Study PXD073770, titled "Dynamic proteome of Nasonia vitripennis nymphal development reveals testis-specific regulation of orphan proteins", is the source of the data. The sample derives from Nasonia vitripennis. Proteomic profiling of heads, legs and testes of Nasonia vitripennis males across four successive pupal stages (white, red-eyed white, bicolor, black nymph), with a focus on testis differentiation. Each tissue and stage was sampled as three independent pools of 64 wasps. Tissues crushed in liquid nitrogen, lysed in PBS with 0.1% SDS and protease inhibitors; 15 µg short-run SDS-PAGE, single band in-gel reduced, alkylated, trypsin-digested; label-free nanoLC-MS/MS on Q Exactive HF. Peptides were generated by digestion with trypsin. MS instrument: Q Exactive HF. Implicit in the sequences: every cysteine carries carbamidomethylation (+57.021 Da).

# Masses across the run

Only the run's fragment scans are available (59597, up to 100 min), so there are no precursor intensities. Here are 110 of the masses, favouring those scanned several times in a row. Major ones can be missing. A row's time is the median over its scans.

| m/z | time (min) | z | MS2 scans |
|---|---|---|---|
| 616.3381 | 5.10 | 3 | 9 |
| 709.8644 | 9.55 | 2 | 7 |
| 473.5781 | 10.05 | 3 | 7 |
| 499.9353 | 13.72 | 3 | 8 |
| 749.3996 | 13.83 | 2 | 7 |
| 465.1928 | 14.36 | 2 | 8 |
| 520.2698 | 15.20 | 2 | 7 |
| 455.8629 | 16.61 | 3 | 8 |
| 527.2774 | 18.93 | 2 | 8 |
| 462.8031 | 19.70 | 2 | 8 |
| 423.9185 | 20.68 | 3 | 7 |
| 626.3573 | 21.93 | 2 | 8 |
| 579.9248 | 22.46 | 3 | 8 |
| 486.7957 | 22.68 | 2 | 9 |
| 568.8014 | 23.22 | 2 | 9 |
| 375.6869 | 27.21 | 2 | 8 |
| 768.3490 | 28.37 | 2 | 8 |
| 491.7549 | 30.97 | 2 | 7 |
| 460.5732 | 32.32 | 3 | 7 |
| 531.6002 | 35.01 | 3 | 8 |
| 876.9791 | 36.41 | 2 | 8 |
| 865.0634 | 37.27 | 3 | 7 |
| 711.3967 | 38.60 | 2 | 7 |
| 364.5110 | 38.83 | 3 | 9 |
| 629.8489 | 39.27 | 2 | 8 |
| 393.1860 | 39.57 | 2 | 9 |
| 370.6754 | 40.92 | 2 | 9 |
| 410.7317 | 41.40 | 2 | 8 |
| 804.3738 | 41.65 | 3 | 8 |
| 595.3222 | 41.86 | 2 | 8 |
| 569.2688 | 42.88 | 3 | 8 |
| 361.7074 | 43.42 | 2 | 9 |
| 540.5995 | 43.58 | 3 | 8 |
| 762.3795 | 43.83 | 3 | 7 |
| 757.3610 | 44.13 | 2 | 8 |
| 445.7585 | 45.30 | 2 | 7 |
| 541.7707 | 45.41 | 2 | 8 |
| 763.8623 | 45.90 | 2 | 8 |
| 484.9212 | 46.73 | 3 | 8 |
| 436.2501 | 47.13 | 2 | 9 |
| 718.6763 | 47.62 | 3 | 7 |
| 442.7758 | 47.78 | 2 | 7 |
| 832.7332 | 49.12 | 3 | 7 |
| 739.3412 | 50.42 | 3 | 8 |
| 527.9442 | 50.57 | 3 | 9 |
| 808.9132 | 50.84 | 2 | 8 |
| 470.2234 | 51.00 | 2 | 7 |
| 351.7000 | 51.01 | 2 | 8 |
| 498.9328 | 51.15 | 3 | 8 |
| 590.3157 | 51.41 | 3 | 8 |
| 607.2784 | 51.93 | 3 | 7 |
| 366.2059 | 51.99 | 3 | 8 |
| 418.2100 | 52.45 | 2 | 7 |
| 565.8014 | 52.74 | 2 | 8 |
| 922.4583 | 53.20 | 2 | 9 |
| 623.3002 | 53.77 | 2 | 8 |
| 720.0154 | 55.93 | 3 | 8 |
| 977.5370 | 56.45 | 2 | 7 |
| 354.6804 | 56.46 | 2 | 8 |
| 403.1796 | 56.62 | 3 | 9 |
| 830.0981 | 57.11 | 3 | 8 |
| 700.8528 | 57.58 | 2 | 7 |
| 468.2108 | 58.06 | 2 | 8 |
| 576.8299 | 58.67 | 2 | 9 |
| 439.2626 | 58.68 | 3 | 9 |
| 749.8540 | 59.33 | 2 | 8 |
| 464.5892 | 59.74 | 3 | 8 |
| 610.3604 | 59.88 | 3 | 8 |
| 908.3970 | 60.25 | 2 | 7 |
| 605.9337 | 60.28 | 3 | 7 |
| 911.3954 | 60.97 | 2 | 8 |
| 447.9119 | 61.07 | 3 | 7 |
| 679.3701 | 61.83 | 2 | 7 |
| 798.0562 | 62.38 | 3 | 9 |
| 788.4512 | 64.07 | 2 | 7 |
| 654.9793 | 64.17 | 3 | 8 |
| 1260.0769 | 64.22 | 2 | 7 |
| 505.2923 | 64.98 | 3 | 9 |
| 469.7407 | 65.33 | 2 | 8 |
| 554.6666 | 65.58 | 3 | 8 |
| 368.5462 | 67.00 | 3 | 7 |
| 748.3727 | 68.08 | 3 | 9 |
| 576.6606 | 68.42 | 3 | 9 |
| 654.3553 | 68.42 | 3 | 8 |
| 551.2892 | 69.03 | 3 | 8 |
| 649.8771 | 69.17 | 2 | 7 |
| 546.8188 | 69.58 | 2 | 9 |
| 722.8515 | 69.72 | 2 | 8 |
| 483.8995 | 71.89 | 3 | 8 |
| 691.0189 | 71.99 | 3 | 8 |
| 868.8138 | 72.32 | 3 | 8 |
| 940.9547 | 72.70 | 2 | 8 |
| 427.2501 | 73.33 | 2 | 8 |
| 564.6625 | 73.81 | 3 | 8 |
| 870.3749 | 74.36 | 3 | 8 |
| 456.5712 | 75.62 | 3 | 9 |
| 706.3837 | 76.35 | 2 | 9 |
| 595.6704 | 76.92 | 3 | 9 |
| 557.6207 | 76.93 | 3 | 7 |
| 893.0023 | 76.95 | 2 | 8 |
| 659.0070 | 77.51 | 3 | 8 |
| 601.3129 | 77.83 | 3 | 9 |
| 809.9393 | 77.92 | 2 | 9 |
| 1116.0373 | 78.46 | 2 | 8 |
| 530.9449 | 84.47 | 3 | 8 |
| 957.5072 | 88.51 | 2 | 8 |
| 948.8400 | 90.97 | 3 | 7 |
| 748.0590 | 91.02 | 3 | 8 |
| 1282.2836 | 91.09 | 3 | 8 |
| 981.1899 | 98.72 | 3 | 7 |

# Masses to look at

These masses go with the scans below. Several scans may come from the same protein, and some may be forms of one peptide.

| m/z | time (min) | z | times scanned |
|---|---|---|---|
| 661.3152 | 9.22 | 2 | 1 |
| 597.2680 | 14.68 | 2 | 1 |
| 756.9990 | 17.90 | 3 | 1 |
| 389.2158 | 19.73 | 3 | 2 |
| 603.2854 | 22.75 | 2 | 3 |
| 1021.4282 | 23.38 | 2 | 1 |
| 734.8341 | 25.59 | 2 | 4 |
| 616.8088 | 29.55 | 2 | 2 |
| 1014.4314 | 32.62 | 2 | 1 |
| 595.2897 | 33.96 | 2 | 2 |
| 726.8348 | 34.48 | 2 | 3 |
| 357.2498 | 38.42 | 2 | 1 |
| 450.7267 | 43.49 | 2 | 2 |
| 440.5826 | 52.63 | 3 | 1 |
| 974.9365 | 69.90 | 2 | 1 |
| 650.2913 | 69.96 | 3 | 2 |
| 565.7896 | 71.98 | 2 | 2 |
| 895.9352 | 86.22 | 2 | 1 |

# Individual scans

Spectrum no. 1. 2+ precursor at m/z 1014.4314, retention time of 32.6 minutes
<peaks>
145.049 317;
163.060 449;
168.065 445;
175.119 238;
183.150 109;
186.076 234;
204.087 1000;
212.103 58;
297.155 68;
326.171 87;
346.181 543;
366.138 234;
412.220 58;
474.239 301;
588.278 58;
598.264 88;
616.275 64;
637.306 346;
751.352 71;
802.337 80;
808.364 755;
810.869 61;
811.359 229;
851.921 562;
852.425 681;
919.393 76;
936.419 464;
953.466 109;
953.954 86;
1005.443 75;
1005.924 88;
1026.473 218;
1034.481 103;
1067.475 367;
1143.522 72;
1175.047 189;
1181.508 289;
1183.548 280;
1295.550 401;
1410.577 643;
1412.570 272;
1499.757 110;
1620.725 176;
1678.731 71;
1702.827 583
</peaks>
Proposed sequence: GM[Oxidation]SGGPIDNNMQGNYQGNR selected as M+2 0.99
Interpreted peaks: 175.119 y1+; 212.103 internal GGP; 326.171 internal PID; 346.181 y3+; 474.239 y4+; 588.278 a7+; 598.264 b7-H2O+; 616.275 b7+; 637.306 y5+; 751.352 y6+; 802.337 y14-NH3++; 808.364 y7+; 810.869 y14++; 919.393 y8-NH3+; 936.419 y8+; 1067.475 y9+; 1181.508 y10+; 1295.550 y11+; 1410.577 y12+; 1620.725 y14+

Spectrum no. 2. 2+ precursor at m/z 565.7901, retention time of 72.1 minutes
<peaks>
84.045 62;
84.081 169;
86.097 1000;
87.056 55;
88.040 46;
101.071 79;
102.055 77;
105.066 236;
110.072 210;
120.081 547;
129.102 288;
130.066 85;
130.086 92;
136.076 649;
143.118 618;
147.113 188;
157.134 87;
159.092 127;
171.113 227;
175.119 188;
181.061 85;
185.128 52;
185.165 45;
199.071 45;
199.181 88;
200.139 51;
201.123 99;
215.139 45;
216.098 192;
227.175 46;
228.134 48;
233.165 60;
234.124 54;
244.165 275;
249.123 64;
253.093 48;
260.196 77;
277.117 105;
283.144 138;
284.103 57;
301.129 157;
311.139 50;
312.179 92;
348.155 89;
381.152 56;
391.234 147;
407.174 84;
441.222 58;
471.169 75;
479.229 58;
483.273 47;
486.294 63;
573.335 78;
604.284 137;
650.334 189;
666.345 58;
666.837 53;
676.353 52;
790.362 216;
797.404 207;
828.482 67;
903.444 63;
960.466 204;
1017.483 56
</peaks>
Proposed sequence: AVYFCVFPK 0.99
Interpreted peaks: 84.081 imm K-NH3; 120.081 imm F; 129.102 y1-H2O+; 130.086 y1-NH3+; 136.076 imm Y; 143.118 a2+; 147.113 y1+; 171.113 b2+; 244.165 y2+; 391.234 y3+; 407.174 internal FCV; 471.169 internal YFC; 650.334 y5+; 797.404 y6+; 960.466 y7+
Likely co-fragmented peptide: SQFEALNIWYEHR [z=3] - 175.119 y1+; 216.098 b2+; 312.179 y2+; 441.222 y3+; 604.284 y4+; 790.362 y5+; 903.444 y6+

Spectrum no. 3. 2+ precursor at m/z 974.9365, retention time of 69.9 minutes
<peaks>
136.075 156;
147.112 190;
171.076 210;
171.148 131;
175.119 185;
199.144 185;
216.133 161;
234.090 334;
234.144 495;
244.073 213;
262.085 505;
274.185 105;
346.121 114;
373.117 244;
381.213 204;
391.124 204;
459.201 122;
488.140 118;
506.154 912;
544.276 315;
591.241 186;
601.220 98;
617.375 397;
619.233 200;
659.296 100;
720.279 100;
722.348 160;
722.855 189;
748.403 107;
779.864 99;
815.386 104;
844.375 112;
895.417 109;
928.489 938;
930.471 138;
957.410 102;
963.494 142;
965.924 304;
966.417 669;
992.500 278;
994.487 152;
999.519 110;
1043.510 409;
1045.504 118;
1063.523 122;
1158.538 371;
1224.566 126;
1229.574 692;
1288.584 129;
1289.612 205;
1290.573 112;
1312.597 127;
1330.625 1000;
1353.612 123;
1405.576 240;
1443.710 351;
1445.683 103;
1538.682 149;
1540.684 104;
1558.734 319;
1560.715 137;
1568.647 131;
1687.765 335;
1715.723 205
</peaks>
Proposed sequence: CTEDLTADDLRDYFSK 0.99
Interpreted peaks: 136.075 imm Y; 147.112 y1+; 216.133 y2-H2O+; 234.090 a2+; 234.144 y2+; 244.073 b2-H2O+; 262.085 b2+; 346.121 internal TED; 373.117 b3-H2O+; 381.213 y3+; 391.124 b3+; 488.140 b4-H2O+; 506.154 b4+; 544.276 y4+; 591.241 a5+; 601.220 b5-H2O+; 619.233 b5+; 659.296 y5+; 720.279 b6+; 722.348 y12++; 722.855 y12++ isotope; 779.864 y13++; 928.489 y7+; 965.924 p-H2O++; 966.417 p-NH3++; 1043.510 y8+; 1158.538 y9+; 1229.574 y10+; 1290.573 b11+; 1312.597 y11-H2O+; 1330.625 y11+; 1405.576 b12+; 1443.710 y12+; 1558.734 y13+; 1568.647 b13+; 1687.765 y14+; 1715.723 b14+

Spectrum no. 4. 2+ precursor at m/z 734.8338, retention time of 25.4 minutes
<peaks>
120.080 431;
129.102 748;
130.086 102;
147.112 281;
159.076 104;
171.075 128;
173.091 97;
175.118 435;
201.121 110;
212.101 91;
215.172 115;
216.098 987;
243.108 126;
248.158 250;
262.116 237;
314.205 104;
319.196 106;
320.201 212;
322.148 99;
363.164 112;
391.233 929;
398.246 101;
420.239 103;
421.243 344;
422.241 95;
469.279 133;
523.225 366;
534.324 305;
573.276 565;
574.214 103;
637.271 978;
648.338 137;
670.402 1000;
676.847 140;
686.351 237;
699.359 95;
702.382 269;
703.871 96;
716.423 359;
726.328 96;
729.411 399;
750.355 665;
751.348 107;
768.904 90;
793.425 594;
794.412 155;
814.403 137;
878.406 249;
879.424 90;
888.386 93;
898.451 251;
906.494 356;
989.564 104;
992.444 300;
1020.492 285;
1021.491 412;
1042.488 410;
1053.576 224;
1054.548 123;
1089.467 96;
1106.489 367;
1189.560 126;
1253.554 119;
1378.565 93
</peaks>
Proposed sequence: TNFNNQINSNM[Oxidation]R 0.99
Interpreted peaks: 120.080 imm F; 175.118 y1+; 216.098 b2+; 322.148 y2+; 363.164 b3+; 523.225 y4+; 574.214 b5-NH3+; 637.271 y5+; 686.351 y6-CH4SO+; 726.328 p-NH3++; 750.355 y6+; 878.406 y7+; 992.444 y8+; 1042.488 y9-CH4SO+; 1089.467 y9-NH3+; 1106.489 y9+; 1189.560 y10-CH4SO+; 1253.554 y10+

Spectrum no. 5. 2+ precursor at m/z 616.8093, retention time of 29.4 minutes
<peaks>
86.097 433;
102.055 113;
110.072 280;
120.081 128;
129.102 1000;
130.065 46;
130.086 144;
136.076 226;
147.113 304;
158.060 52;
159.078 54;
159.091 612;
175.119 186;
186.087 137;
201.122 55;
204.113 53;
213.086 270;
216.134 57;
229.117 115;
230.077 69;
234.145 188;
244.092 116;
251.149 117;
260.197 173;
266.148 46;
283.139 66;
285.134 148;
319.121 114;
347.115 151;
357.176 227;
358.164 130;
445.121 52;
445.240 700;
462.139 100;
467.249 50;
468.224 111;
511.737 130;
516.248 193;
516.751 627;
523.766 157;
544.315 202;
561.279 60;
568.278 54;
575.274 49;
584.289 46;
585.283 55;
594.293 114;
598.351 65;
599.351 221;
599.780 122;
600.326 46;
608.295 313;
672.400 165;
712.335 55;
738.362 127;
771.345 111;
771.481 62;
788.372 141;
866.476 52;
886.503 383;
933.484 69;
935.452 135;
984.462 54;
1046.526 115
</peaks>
Proposed sequence: WCDVKVPNSK 0.99
Interpreted peaks: 129.102 y1-H2O+; 130.086 y1-NH3+; 147.113 y1+; 159.091 imm W; 216.134 y2-H2O+; 234.145 y2+; 319.121 a2+; 347.115 b2+; 445.240 y4+; 462.139 b3+; 523.766 y9++; 544.315 y5+; 608.295 p-NH3++; 672.400 y6+; 771.345 b6-NH3+; 771.481 y7+; 788.372 b6+; 886.503 y8+; 1046.526 y9+

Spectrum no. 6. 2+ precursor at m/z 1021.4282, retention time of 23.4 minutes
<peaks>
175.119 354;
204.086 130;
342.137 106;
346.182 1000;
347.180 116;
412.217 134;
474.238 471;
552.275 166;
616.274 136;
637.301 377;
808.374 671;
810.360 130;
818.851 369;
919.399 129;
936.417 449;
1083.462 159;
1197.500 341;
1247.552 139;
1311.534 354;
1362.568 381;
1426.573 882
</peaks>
Proposed sequence: GM[Oxidation]SGGPIDNNM[Oxidation]QGNYQGNR 0.99
Interpreted peaks: 175.119 y1+; 342.137 b5-CH4SO+; 346.182 y3+; 474.238 y4+; 552.275 b7-CH4SO+; 616.274 b7+; 637.301 y5+; 808.374 y7+; 810.360 y14-NH3++; 818.851 y14++; 919.399 y17++; 936.417 y8+; 1083.462 y9+; 1197.500 y10+; 1247.552 y11-CH4SO+; 1311.534 y11+; 1362.568 y12-CH4SO+; 1426.573 y12+

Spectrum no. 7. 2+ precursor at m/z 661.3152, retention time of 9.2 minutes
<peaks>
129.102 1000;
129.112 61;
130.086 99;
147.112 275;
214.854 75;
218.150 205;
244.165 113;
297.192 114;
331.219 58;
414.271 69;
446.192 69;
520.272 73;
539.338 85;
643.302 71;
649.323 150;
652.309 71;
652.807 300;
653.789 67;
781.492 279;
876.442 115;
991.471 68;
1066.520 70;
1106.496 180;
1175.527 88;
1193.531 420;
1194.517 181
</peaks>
Proposed sequence: KSDDNLENSTAK 0.99
Interpreted peaks: 129.102 y1-H2O+; 130.086 y1-NH3+; 147.112 y1+; 218.150 y2+; 446.192 b4+; 520.272 y5+; 649.323 y6+; 652.309 p-H2O++; 652.807 p-NH3++; 876.442 y8+; 991.471 y9+; 1106.496 y10+; 1175.527 b11+; 1193.531 y11+

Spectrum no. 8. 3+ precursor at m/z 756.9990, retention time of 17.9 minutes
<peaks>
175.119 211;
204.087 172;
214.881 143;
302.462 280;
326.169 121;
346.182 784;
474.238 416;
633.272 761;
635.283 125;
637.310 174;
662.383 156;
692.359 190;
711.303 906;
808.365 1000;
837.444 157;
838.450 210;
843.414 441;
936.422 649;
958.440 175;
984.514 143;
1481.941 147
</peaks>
Against scan 6, this peptide measures about 227.13 Da heavier. The peaks in common include scan 6's y1+, y3+, y4+, y5+, y7+ and y8+. Shifted by that mass: that scan's b7+ to 843.414 (b9+ here).
Proposed sequence: ARGM[Oxidation]SGGPIDNNM[Oxidation]QGNYQGNR 0.90
Interpreted peaks: 175.119 y1+; 326.169 internal PID; 346.182 y3+; 474.238 y4+; 633.272 b7+; 637.310 y5+; 808.365 y7+; 843.414 b9+; 936.422 y8+; 958.440 b10+

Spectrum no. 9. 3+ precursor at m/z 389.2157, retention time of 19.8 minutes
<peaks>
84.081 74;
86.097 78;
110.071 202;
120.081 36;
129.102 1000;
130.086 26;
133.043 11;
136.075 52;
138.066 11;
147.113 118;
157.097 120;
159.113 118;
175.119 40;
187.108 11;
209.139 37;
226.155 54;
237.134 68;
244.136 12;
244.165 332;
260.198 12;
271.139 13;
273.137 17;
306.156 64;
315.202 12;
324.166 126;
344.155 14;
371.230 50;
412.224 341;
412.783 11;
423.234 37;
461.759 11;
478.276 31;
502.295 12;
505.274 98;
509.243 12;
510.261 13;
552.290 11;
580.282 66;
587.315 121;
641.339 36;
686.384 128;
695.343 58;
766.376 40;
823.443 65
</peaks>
Proposed sequence: GVSVHVSNAAPK 0.99
Interpreted peaks: 84.081 imm K-NH3; 110.071 imm H; 129.102 a2+; 130.086 y1-NH3+; 147.113 y1+; 157.097 b2+; 159.113 internal VS-CO; 187.108 internal VS; 209.139 internal VH-CO; 226.155 y2-H2O+; 237.134 internal VH; 244.165 y2+; 306.156 internal SVH-H2O; 315.202 y3+; 324.166 internal SVH; 344.155 internal SNAA; 412.224 y8++; 423.234 internal VSVH; 461.759 y9++; 505.274 y10++; 587.315 y6+; 686.384 y7+; 823.443 y8+

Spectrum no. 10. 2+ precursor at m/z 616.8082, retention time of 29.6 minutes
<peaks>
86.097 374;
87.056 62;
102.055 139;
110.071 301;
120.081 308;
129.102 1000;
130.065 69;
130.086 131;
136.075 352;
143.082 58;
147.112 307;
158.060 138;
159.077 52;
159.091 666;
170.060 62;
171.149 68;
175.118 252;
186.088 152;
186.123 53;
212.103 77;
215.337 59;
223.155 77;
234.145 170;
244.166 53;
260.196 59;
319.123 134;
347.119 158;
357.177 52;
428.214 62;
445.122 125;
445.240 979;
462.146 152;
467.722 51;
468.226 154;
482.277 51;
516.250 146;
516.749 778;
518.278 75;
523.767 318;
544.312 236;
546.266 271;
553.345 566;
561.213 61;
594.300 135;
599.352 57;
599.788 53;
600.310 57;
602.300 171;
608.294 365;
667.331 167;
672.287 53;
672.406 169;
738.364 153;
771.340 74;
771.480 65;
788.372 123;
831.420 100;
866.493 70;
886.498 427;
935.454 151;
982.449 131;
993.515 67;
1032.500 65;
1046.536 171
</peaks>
The same precursor as scan 5 and at about the same time. Recurring here: that scan's y2+, y4+, y5+, y6+, y7+, y8+, y9+ and y9++.
Proposed sequence: WCDVKVPNSK 0.99
Interpreted peaks: 87.056 imm N; 129.102 y1-H2O+; 130.086 y1-NH3+; 147.112 y1+; 159.091 imm W; 212.103 internal PN; 234.145 y2+; 319.123 a2+; 347.119 b2+; 428.214 y4-NH3+; 445.240 y4+; 462.146 b3+; 523.767 y9++; 544.312 y5+; 561.213 b4+; 608.294 p-NH3++; 672.287 b5-NH3+; 672.406 y6+; 771.340 b6-NH3+; 771.480 y7+; 788.372 b6+; 886.498 y8+; 982.449 b8-NH3+; 1046.536 y9+

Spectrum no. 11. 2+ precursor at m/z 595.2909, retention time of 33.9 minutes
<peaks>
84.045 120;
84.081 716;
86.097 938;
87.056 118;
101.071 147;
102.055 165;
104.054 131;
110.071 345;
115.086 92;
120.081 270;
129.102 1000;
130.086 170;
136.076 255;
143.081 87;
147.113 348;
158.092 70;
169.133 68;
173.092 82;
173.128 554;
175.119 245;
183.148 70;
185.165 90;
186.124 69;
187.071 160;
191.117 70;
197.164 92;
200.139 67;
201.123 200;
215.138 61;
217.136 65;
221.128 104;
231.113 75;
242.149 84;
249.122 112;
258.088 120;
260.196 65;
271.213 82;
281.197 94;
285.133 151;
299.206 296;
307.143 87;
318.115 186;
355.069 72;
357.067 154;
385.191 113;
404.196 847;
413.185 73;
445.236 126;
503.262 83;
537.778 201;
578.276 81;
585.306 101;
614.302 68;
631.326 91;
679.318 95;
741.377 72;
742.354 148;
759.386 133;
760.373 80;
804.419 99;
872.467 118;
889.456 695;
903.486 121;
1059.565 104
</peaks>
Proposed sequence: EGMIQQVPCK 0.99
Interpreted peaks: 84.045 imm E-H2O; 84.081 imm K-NH3; 86.097 imm L/I; 101.071 imm Q; 102.055 a1+; 104.054 imm M; 129.102 y1-H2O+; 130.086 y1-NH3+; 147.113 y1+; 187.071 b2+; 307.143 y2+; 318.115 b3+; 404.196 y3+; 413.185 b4-H2O+; 503.262 y4+; 614.302 y5-NH3+; 631.326 y5+; 742.354 y6-NH3+; 759.386 y6+; 872.467 y7+
Likely co-fragmented peptide: KGIPISCISGR [z=2] - 175.119 y1+; 186.124 b2+; 299.206 b3+; 679.318 y6+; 889.456 y8+; 1059.565 y10+

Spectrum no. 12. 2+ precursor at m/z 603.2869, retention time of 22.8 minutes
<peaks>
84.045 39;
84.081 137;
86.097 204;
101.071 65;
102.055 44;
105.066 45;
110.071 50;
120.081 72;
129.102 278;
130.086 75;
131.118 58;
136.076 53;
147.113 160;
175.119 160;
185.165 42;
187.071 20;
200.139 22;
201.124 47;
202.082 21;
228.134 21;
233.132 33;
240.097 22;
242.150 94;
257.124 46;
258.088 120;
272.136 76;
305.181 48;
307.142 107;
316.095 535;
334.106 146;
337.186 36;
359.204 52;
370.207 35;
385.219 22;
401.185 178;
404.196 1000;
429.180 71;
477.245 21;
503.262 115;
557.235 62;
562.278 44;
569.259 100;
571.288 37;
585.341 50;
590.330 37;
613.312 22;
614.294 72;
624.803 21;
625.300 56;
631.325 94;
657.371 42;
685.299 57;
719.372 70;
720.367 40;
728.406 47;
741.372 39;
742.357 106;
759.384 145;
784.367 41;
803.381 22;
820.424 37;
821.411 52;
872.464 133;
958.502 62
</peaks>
Against scan 11, this peptide measures about 15.99 Da heavier. Recurring here: that scan's b2+, y1+, y2+, y3+, y4+, y5+, y6+ and y7+. Moved by the same mass: that scan's b3+ to 334.106.
Proposed sequence: EGM[Oxidation]IQQVPCK 0.99
Interpreted peaks: 84.045 imm E-H2O; 84.081 imm K-NH3; 86.097 imm L/I; 101.071 imm Q; 102.055 a1+; 129.102 y1-H2O+; 130.086 y1-NH3+; 147.113 y1+; 187.071 b2+; 200.139 internal QV-CO; 228.134 internal QV; 242.150 internal IQ; 257.124 internal QQ; 258.088 internal PC; 307.142 y2+; 316.095 b3-H2O+; 334.106 b3+; 370.207 internal IQQ; 404.196 y3+; 429.180 b4-H2O+; 503.262 y4+; 557.235 b5-H2O+; 571.288 p-CH4SO++; 614.294 y5-NH3+; 631.325 y5+; 685.299 b6-H2O+; 742.357 y6-NH3+; 759.384 y6+; 784.367 b7-H2O+; 872.464 y7+

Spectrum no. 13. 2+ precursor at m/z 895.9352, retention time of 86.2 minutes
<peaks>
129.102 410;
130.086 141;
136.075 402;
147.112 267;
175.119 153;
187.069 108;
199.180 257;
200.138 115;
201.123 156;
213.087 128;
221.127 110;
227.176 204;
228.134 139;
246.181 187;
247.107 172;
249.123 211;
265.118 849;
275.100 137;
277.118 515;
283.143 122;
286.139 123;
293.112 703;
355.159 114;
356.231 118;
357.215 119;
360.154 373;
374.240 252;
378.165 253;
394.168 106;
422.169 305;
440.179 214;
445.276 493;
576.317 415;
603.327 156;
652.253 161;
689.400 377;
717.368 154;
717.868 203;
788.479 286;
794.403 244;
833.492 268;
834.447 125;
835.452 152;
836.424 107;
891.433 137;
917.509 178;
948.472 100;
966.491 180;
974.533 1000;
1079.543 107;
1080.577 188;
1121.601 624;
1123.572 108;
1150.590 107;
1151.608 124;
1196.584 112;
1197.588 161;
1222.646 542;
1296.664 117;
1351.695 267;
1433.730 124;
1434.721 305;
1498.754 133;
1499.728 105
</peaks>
Proposed sequence: EYFETFGEVLMAQVK 0.99
Interpreted peaks: 129.102 y1-H2O+; 130.086 y1-NH3+; 136.075 imm Y; 147.112 y1+; 187.069 internal GE; 200.138 internal QV-CO; 221.127 internal TF-CO; 228.134 internal QV; 246.181 y2+; 249.123 internal TF; 265.118 a2+; 275.100 b2-H2O+; 277.118 internal FE; 286.139 internal GEV; 293.112 b2+; 356.231 y3-H2O+; 357.215 y3-NH3+; 360.154 internal FET-H2O; 374.240 y3+; 378.165 internal FET; 422.169 b3-H2O+; 440.179 b3+; 445.276 y4+; 576.317 y5+; 689.400 y6+; 917.509 y8+; 974.533 y9+; 1121.601 y10+; 1222.646 y11+; 1351.695 y12+; 1498.754 y13+

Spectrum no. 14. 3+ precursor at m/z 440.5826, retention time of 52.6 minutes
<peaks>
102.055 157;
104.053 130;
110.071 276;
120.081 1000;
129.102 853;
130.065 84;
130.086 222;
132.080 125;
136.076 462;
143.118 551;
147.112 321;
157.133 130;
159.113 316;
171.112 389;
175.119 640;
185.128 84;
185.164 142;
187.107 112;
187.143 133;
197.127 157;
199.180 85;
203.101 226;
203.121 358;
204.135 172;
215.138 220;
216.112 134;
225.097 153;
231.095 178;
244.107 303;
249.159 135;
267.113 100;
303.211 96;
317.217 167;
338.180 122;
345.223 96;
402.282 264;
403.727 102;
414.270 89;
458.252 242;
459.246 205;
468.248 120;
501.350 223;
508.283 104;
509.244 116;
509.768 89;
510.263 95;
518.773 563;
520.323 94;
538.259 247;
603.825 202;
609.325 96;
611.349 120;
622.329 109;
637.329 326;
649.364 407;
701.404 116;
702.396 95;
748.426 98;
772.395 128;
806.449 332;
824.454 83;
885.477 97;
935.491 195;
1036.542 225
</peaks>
Proposed sequence: unknown

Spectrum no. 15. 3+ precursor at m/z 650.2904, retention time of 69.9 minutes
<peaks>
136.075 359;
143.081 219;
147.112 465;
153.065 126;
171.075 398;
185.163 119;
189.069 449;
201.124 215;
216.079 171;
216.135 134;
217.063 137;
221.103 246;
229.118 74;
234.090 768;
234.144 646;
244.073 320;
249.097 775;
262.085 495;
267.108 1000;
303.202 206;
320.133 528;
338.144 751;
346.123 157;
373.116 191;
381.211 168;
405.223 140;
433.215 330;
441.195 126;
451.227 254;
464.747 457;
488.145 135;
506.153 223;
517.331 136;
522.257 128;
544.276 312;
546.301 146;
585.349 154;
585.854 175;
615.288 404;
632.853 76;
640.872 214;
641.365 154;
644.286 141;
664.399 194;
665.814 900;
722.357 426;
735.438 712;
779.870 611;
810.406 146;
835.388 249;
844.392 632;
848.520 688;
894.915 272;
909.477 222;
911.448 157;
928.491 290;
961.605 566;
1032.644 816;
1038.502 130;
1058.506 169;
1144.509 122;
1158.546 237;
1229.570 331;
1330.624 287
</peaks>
The same neutral mass as scan 3, in a different charge state and at about the same time. Shared peaks include that scan's y3+, y4+, y7+, y9+, y10+, y11+, y12++ and y13++.
Proposed sequence: CTEDLTADDLRDYFSK 0.99
Interpreted peaks: 136.075 imm Y; 147.112 y1+; 201.124 internal DL-CO; 216.135 y2-H2O+; 229.118 internal DL; 234.090 a2+; 234.144 y2+; 244.073 b2-H2O+; 262.085 b2+; 346.123 internal TED; 373.116 b3-H2O+; 381.211 y3+; 464.747 y7++; 488.145 b4-H2O+; 506.153 b4+; 522.257 y8++; 544.276 y4+; 615.288 y10++; 644.286 p-H2O+++; 665.814 y11++; 722.357 y12++; 779.870 y13++; 835.388 y14-H2O++; 844.392 y14++; 894.915 y15++; 928.491 y7+; 1158.546 y9+; 1229.570 y10+; 1330.624 y11+
Likely co-fragmented peptide: EHALLAFTLGVK [z=2] - 267.108 b2+; 303.202 y3+; 338.144 b3+; 451.227 b4+; 517.331 y5+; 664.399 y6+; 735.438 y7+; 848.520 y8+; 961.605 y9+; 1032.644 y10+

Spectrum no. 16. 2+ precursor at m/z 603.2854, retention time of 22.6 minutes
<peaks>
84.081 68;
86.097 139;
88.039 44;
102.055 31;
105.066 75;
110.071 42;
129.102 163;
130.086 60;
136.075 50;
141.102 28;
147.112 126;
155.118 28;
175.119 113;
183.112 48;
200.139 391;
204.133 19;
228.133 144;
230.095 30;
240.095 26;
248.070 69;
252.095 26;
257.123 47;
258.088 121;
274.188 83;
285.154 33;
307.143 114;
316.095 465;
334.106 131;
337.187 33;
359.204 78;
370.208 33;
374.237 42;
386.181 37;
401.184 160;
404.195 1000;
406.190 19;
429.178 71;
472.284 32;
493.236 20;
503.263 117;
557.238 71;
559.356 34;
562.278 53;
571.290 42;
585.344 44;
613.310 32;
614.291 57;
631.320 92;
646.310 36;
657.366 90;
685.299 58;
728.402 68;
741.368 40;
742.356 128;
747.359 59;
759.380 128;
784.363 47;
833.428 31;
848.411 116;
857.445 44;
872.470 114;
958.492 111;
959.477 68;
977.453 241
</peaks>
Same precursor as scan 12 and at about the same time. Shared peaks include that scan's b3+, y1+, y2+, y3+, y4+, y5+, y6+ and y7+.
Proposed sequence: EGM[Oxidation]IQQVPCK 0.99
Interpreted peaks: 84.081 imm K-NH3; 86.097 imm L/I; 102.055 a1+; 129.102 y1-H2O+; 130.086 y1-NH3+; 147.112 y1+; 200.139 internal QV-CO; 228.133 internal QV; 230.095 internal PC-CO; 257.123 internal QQ; 258.088 internal PC; 307.143 y2+; 316.095 b3-H2O+; 334.106 b3+; 370.208 internal IQQ; 386.181 y3-H2O+; 404.195 y3+; 429.178 b4-H2O+; 503.263 y4+; 557.238 b5-H2O+; 571.290 p-CH4SO++; 614.291 y5-NH3+; 631.320 y5+; 685.299 b6-H2O+; 742.356 y6-NH3+; 759.380 y6+; 784.363 b7-H2O+; 872.470 y7+

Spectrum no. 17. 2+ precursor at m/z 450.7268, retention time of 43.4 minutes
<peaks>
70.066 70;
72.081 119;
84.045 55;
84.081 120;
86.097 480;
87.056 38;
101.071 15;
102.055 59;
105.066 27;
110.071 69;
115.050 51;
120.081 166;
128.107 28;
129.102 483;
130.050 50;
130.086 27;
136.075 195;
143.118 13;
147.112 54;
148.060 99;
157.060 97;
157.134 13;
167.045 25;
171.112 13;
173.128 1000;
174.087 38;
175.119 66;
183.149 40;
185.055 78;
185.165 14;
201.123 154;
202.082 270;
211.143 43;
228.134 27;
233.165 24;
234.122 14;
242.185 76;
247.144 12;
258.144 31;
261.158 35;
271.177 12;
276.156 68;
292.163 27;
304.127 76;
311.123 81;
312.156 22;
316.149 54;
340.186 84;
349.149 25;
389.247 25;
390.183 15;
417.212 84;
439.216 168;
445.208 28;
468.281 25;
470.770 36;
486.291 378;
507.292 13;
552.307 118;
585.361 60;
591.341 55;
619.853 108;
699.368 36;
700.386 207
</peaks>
Proposed sequence: SNFLKYE 0.99
Interpreted peaks: 84.045 imm E-H2O; 84.081 imm K-NH3; 86.097 imm L/I; 87.056 imm N; 102.055 imm E; 120.081 imm F; 130.050 y1-H2O+; 136.075 imm Y; 148.060 y1+; 174.087 a2+; 185.055 b2-NH3+; 202.082 b2+; 311.123 y2+; 349.149 b3+; 439.216 y3+; 445.208 b4-NH3+; 552.307 y4+; 699.368 y5+
Likely co-fragmented peptide: SIDVPLEK [z=2] - 147.112 y1+; 201.123 b2+; 276.156 y2+; 316.149 b3+; 486.291 y4+; 585.361 y5+; 700.386 y6+

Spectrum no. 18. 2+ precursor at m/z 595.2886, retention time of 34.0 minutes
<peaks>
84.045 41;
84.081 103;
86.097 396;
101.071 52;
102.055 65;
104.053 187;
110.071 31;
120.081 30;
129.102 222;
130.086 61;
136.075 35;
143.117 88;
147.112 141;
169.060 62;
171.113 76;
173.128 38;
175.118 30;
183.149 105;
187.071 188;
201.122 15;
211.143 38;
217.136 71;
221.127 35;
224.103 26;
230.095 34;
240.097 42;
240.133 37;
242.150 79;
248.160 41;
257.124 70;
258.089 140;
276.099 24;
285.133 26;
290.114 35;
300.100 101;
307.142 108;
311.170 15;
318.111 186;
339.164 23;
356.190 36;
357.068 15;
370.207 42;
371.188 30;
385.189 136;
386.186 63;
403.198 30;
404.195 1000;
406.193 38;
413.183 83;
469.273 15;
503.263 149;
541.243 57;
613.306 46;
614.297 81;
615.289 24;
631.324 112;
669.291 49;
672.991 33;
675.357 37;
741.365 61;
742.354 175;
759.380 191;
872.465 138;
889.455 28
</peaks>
Same precursor as scan 11 and at about the same time. Shared peaks include scan 11's b3+, y1+, y2+, y3+, y4+, y5+, y6+ and y7+.
Proposed sequence: EGMIQQVPCK 0.99
Interpreted peaks: 84.045 imm E-H2O; 84.081 imm K-NH3; 86.097 imm L/I; 101.071 imm Q; 102.055 a1+; 104.053 imm M; 129.102 y1-H2O+; 130.086 y1-NH3+; 147.112 y1+; 169.060 b2-H2O+; 187.071 b2+; 230.095 internal PC-CO; 242.150 internal IQ; 257.124 internal QQ; 258.089 internal PC; 290.114 a3+; 300.100 b3-H2O+; 307.142 y2+; 318.111 b3+; 356.190 internal QQV; 370.207 internal IQQ; 386.186 y3-H2O+; 404.195 y3+; 413.183 b4-H2O+; 469.273 internal IQQV; 503.263 y4+; 541.243 b5-H2O+; 614.297 y5-NH3+; 631.324 y5+; 742.354 y6-NH3+; 759.380 y6+; 872.465 y7+

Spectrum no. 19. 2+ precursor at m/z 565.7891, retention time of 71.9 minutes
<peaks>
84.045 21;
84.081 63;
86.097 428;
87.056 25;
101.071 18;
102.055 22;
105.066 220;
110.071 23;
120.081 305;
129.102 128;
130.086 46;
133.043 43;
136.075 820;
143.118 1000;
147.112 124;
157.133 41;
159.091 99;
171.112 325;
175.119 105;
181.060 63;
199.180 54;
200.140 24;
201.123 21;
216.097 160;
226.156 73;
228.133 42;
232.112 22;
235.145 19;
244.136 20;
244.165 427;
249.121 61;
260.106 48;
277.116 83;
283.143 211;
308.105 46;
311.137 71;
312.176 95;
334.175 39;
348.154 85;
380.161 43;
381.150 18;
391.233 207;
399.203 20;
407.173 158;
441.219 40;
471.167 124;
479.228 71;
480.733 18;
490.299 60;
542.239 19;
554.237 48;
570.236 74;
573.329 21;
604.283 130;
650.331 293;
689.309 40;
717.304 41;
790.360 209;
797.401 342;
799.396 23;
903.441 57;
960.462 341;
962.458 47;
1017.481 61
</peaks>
Same precursor as scan 2 and at about the same time. The peaks in common include that scan's b2+, y1+, y2+, y3+, y5+, y6+ and y7+.
Proposed sequence: AVYFCVFPK 0.99
Interpreted peaks: 84.081 imm K-NH3; 120.081 imm F; 129.102 y1-H2O+; 130.086 y1-NH3+; 133.043 imm C(cam); 136.075 imm Y; 143.118 a2+; 147.112 y1+; 171.112 b2+; 226.156 y2-H2O+; 232.112 internal CV-CO; 244.165 y2+; 260.106 internal CV; 283.143 internal YF-CO; 308.105 internal FC; 311.137 internal YF; 334.175 b3+; 391.233 y3+; 399.203 y6++; 407.173 internal FCV; 471.167 internal YFC; 480.733 y7++; 490.299 y4+; 554.237 internal FCVF; 570.236 internal VYFC; 650.331 y5+; 797.401 y6+; 960.462 y7+
Likely co-fragmented peptide: SQFEALNIWYEHR [z=3] - 175.119 y1+; 216.097 b2+; 312.176 y2+; 441.219 y3+; 604.283 y4+; 790.360 y5+; 903.441 y6+; 1017.481 y7+

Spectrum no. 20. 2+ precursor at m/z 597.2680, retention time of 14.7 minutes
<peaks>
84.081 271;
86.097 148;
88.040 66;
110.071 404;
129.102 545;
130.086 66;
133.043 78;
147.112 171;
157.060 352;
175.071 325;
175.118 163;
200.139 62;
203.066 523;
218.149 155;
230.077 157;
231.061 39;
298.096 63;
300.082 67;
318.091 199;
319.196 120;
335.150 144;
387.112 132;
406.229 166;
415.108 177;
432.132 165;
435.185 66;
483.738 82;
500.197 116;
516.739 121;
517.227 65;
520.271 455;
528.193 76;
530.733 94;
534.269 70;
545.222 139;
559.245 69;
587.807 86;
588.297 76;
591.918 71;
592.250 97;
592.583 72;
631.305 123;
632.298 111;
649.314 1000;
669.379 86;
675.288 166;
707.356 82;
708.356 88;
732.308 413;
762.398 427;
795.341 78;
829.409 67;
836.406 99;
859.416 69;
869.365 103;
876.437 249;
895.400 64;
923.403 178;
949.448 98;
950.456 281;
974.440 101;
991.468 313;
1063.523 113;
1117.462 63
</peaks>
Relative to scan 7, this peptide measures about 128.09 Da lighter. The peaks in common include that scan's y1+, y2+, y5+, y6+, y8+ and y9+. Moved by the same mass: scan 7's b4+ to 318.091 (b3+ here).
Proposed sequence: SDDNLENSTAK 0.99
Interpreted peaks: 84.081 imm K-NH3; 86.097 imm L/I; 88.040 imm D; 129.102 y1-H2O+; 130.086 y1-NH3+; 147.112 y1+; 175.071 a2+; 200.139 y2-H2O+; 203.066 b2+; 218.149 y2+; 230.077 internal DN; 231.061 internal DD; 300.082 b3-H2O+; 318.091 b3+; 319.196 y3+; 406.229 y4+; 415.108 b4-NH3+; 432.132 b4+; 517.227 a5+; 520.271 y5+; 528.193 b5-NH3+; 545.222 b5+; 631.305 y6-H2O+; 649.314 y6+; 762.398 y7+; 859.416 y8-NH3+; 876.437 y8+; 974.440 y9-NH3+; 991.468 y9+
Likely co-fragmented peptide: RTEFTCQHGPNECR [z=3] - 175.118 y1+; 335.150 y2+; 534.269 b4+; 675.288 y5+; 732.308 y6+; 795.341 b6+; 869.365 y7+; 923.403 b7+

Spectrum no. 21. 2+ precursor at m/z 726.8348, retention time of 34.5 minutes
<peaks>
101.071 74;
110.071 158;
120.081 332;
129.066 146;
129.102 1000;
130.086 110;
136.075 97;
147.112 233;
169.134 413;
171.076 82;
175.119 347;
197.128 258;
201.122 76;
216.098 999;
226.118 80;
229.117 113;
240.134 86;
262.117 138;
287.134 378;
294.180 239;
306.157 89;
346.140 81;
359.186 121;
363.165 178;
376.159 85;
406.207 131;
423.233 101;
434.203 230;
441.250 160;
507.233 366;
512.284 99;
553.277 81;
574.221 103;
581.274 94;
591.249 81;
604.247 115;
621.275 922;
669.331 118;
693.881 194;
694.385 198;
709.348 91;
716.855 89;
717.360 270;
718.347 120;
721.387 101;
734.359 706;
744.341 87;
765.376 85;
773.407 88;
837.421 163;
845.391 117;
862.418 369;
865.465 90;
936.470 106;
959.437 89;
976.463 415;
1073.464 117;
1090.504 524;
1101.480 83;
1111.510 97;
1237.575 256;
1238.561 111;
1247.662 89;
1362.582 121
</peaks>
Compared with scan 4, this peptide measures about 16.00 Da lighter. The peaks in common include that scan's b2+, b3+ and y1+. Moved by the same mass: scan 4's y2+ to 306.157, y4+ to 507.233, y5+ to 621.275, y6+ to 734.359, y7+ to 862.418.
Proposed sequence: TNFNNQINSNMR 0.99
Interpreted peaks: 101.071 imm Q; 120.081 imm F; 175.119 y1+; 216.098 b2+; 262.117 internal NF; 306.157 y2+; 346.140 b3-NH3+; 363.165 b3+; 376.159 internal NFN; 507.233 y4+; 574.221 b5-NH3+; 591.249 b5+; 604.247 y5-NH3+; 621.275 y5+; 734.359 y6+; 845.391 y7-NH3+; 862.418 y7+; 959.437 y8-NH3+; 976.463 y8+; 1090.504 y9+; 1237.575 y10+

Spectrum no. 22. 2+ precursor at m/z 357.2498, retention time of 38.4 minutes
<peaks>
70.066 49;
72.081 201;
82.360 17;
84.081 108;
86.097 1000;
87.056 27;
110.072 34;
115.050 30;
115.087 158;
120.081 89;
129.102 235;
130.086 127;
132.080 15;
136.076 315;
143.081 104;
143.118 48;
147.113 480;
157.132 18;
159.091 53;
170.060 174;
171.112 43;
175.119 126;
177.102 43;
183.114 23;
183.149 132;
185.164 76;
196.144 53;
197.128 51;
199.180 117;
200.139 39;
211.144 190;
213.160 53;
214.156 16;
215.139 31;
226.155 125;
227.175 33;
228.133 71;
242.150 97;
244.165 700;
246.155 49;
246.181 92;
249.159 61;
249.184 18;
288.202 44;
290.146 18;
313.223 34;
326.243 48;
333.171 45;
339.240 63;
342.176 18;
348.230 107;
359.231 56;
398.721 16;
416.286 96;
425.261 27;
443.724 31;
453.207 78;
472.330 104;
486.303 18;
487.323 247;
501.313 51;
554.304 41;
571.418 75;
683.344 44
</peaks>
Proposed sequence: AAVLLVK 0.35; else AAVIIVK 0.35; else anything else 0.30
These differ only by I and L, which have the same mass.
Interpreted peaks (best match): 72.081 imm V; 84.081 imm K-NH3; 86.097 imm L/I; 115.087 a2+; 129.102 y1-H2O+; 130.086 y1-NH3+; 143.081 b2+; 147.113 y1+; 214.156 a3+; 242.150 b3+; 246.181 y2+; 326.243 internal VLL; 571.418 y5+

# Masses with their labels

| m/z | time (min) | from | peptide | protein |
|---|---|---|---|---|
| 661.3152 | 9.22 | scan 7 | KSDDNLENSTAK | TAR DNA-binding protein 43 (A0A7M7LJ58) |
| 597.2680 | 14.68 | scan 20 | SDDNLENSTAK | TAR DNA-binding protein 43 (A0A7M7LJ58) |
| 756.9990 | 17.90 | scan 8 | ARGM[Oxidation]SGGPIDNNM[Oxidation]QGNYQGNR | TAR DNA-binding protein 43 (A0A7M7LJ58) |
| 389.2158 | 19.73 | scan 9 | GVSVHVSNAAPK | TAR DNA-binding protein 43 (A0A7M7LJ58) |
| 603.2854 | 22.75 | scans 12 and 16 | EGM[Oxidation]IQQVPCK | TAR DNA-binding protein 43 (A0A7M7LJ58) |
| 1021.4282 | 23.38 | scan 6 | GM[Oxidation]SGGPIDNNM[Oxidation]QGNYQGNR | TAR DNA-binding protein 43 (A0A7M7LJ58) |
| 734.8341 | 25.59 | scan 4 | TNFNNQINSNM[Oxidation]R | TAR DNA-binding protein 43 (A0A7M7LJ58) |
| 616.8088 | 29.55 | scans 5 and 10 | WCDVKVPNSK | TAR DNA-binding protein 43 (A0A7M7LJ58) |
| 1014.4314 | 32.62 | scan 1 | GM[Oxidation]SGGPIDNNMQGNYQGNR selected as M+2 | TAR DNA-binding protein 43 (A0A7M7LJ58) |
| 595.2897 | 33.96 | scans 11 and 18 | EGMIQQVPCK | TAR DNA-binding protein 43 (A0A7M7LJ58) |
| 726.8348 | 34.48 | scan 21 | TNFNNQINSNMR | TAR DNA-binding protein 43 (A0A7M7LJ58) |
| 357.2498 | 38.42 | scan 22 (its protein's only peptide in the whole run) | AAVLLVK (only a guess) | Amidohydrolase-related domain-containing protein (A0A7M7QZT6), if the peptide is right (rests on one peptide) |
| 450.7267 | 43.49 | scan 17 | SNFLKYE | TAR DNA-binding protein 43 (A0A7M7LJ58) |
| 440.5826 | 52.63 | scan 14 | not assigned | - |
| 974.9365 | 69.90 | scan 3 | CTEDLTADDLRDYFSK | TAR DNA-binding protein 43 (A0A7M7LJ58) |
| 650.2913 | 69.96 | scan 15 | CTEDLTADDLRDYFSK | TAR DNA-binding protein 43 (A0A7M7LJ58) |
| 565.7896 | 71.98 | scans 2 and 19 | AVYFCVFPK | TAR DNA-binding protein 43 (A0A7M7LJ58) |
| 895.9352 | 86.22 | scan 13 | EYFETFGEVLMAQVK | TAR DNA-binding protein 43 (A0A7M7LJ58) |

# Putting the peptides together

- Scans 1, 2, 3, 4, 5, 6, 7, 8, 9, 10, 11, 12, 13, 15, 16, 17, 18, 19, 20 and 21: 12 peptides of TAR DNA-binding protein 43 (A0A7M7LJ58). These scans cover residues 70-78, 83-94, 123-137, 173-192, 198-213, 252-263, 270-302 and 470-476 of its 476 residues.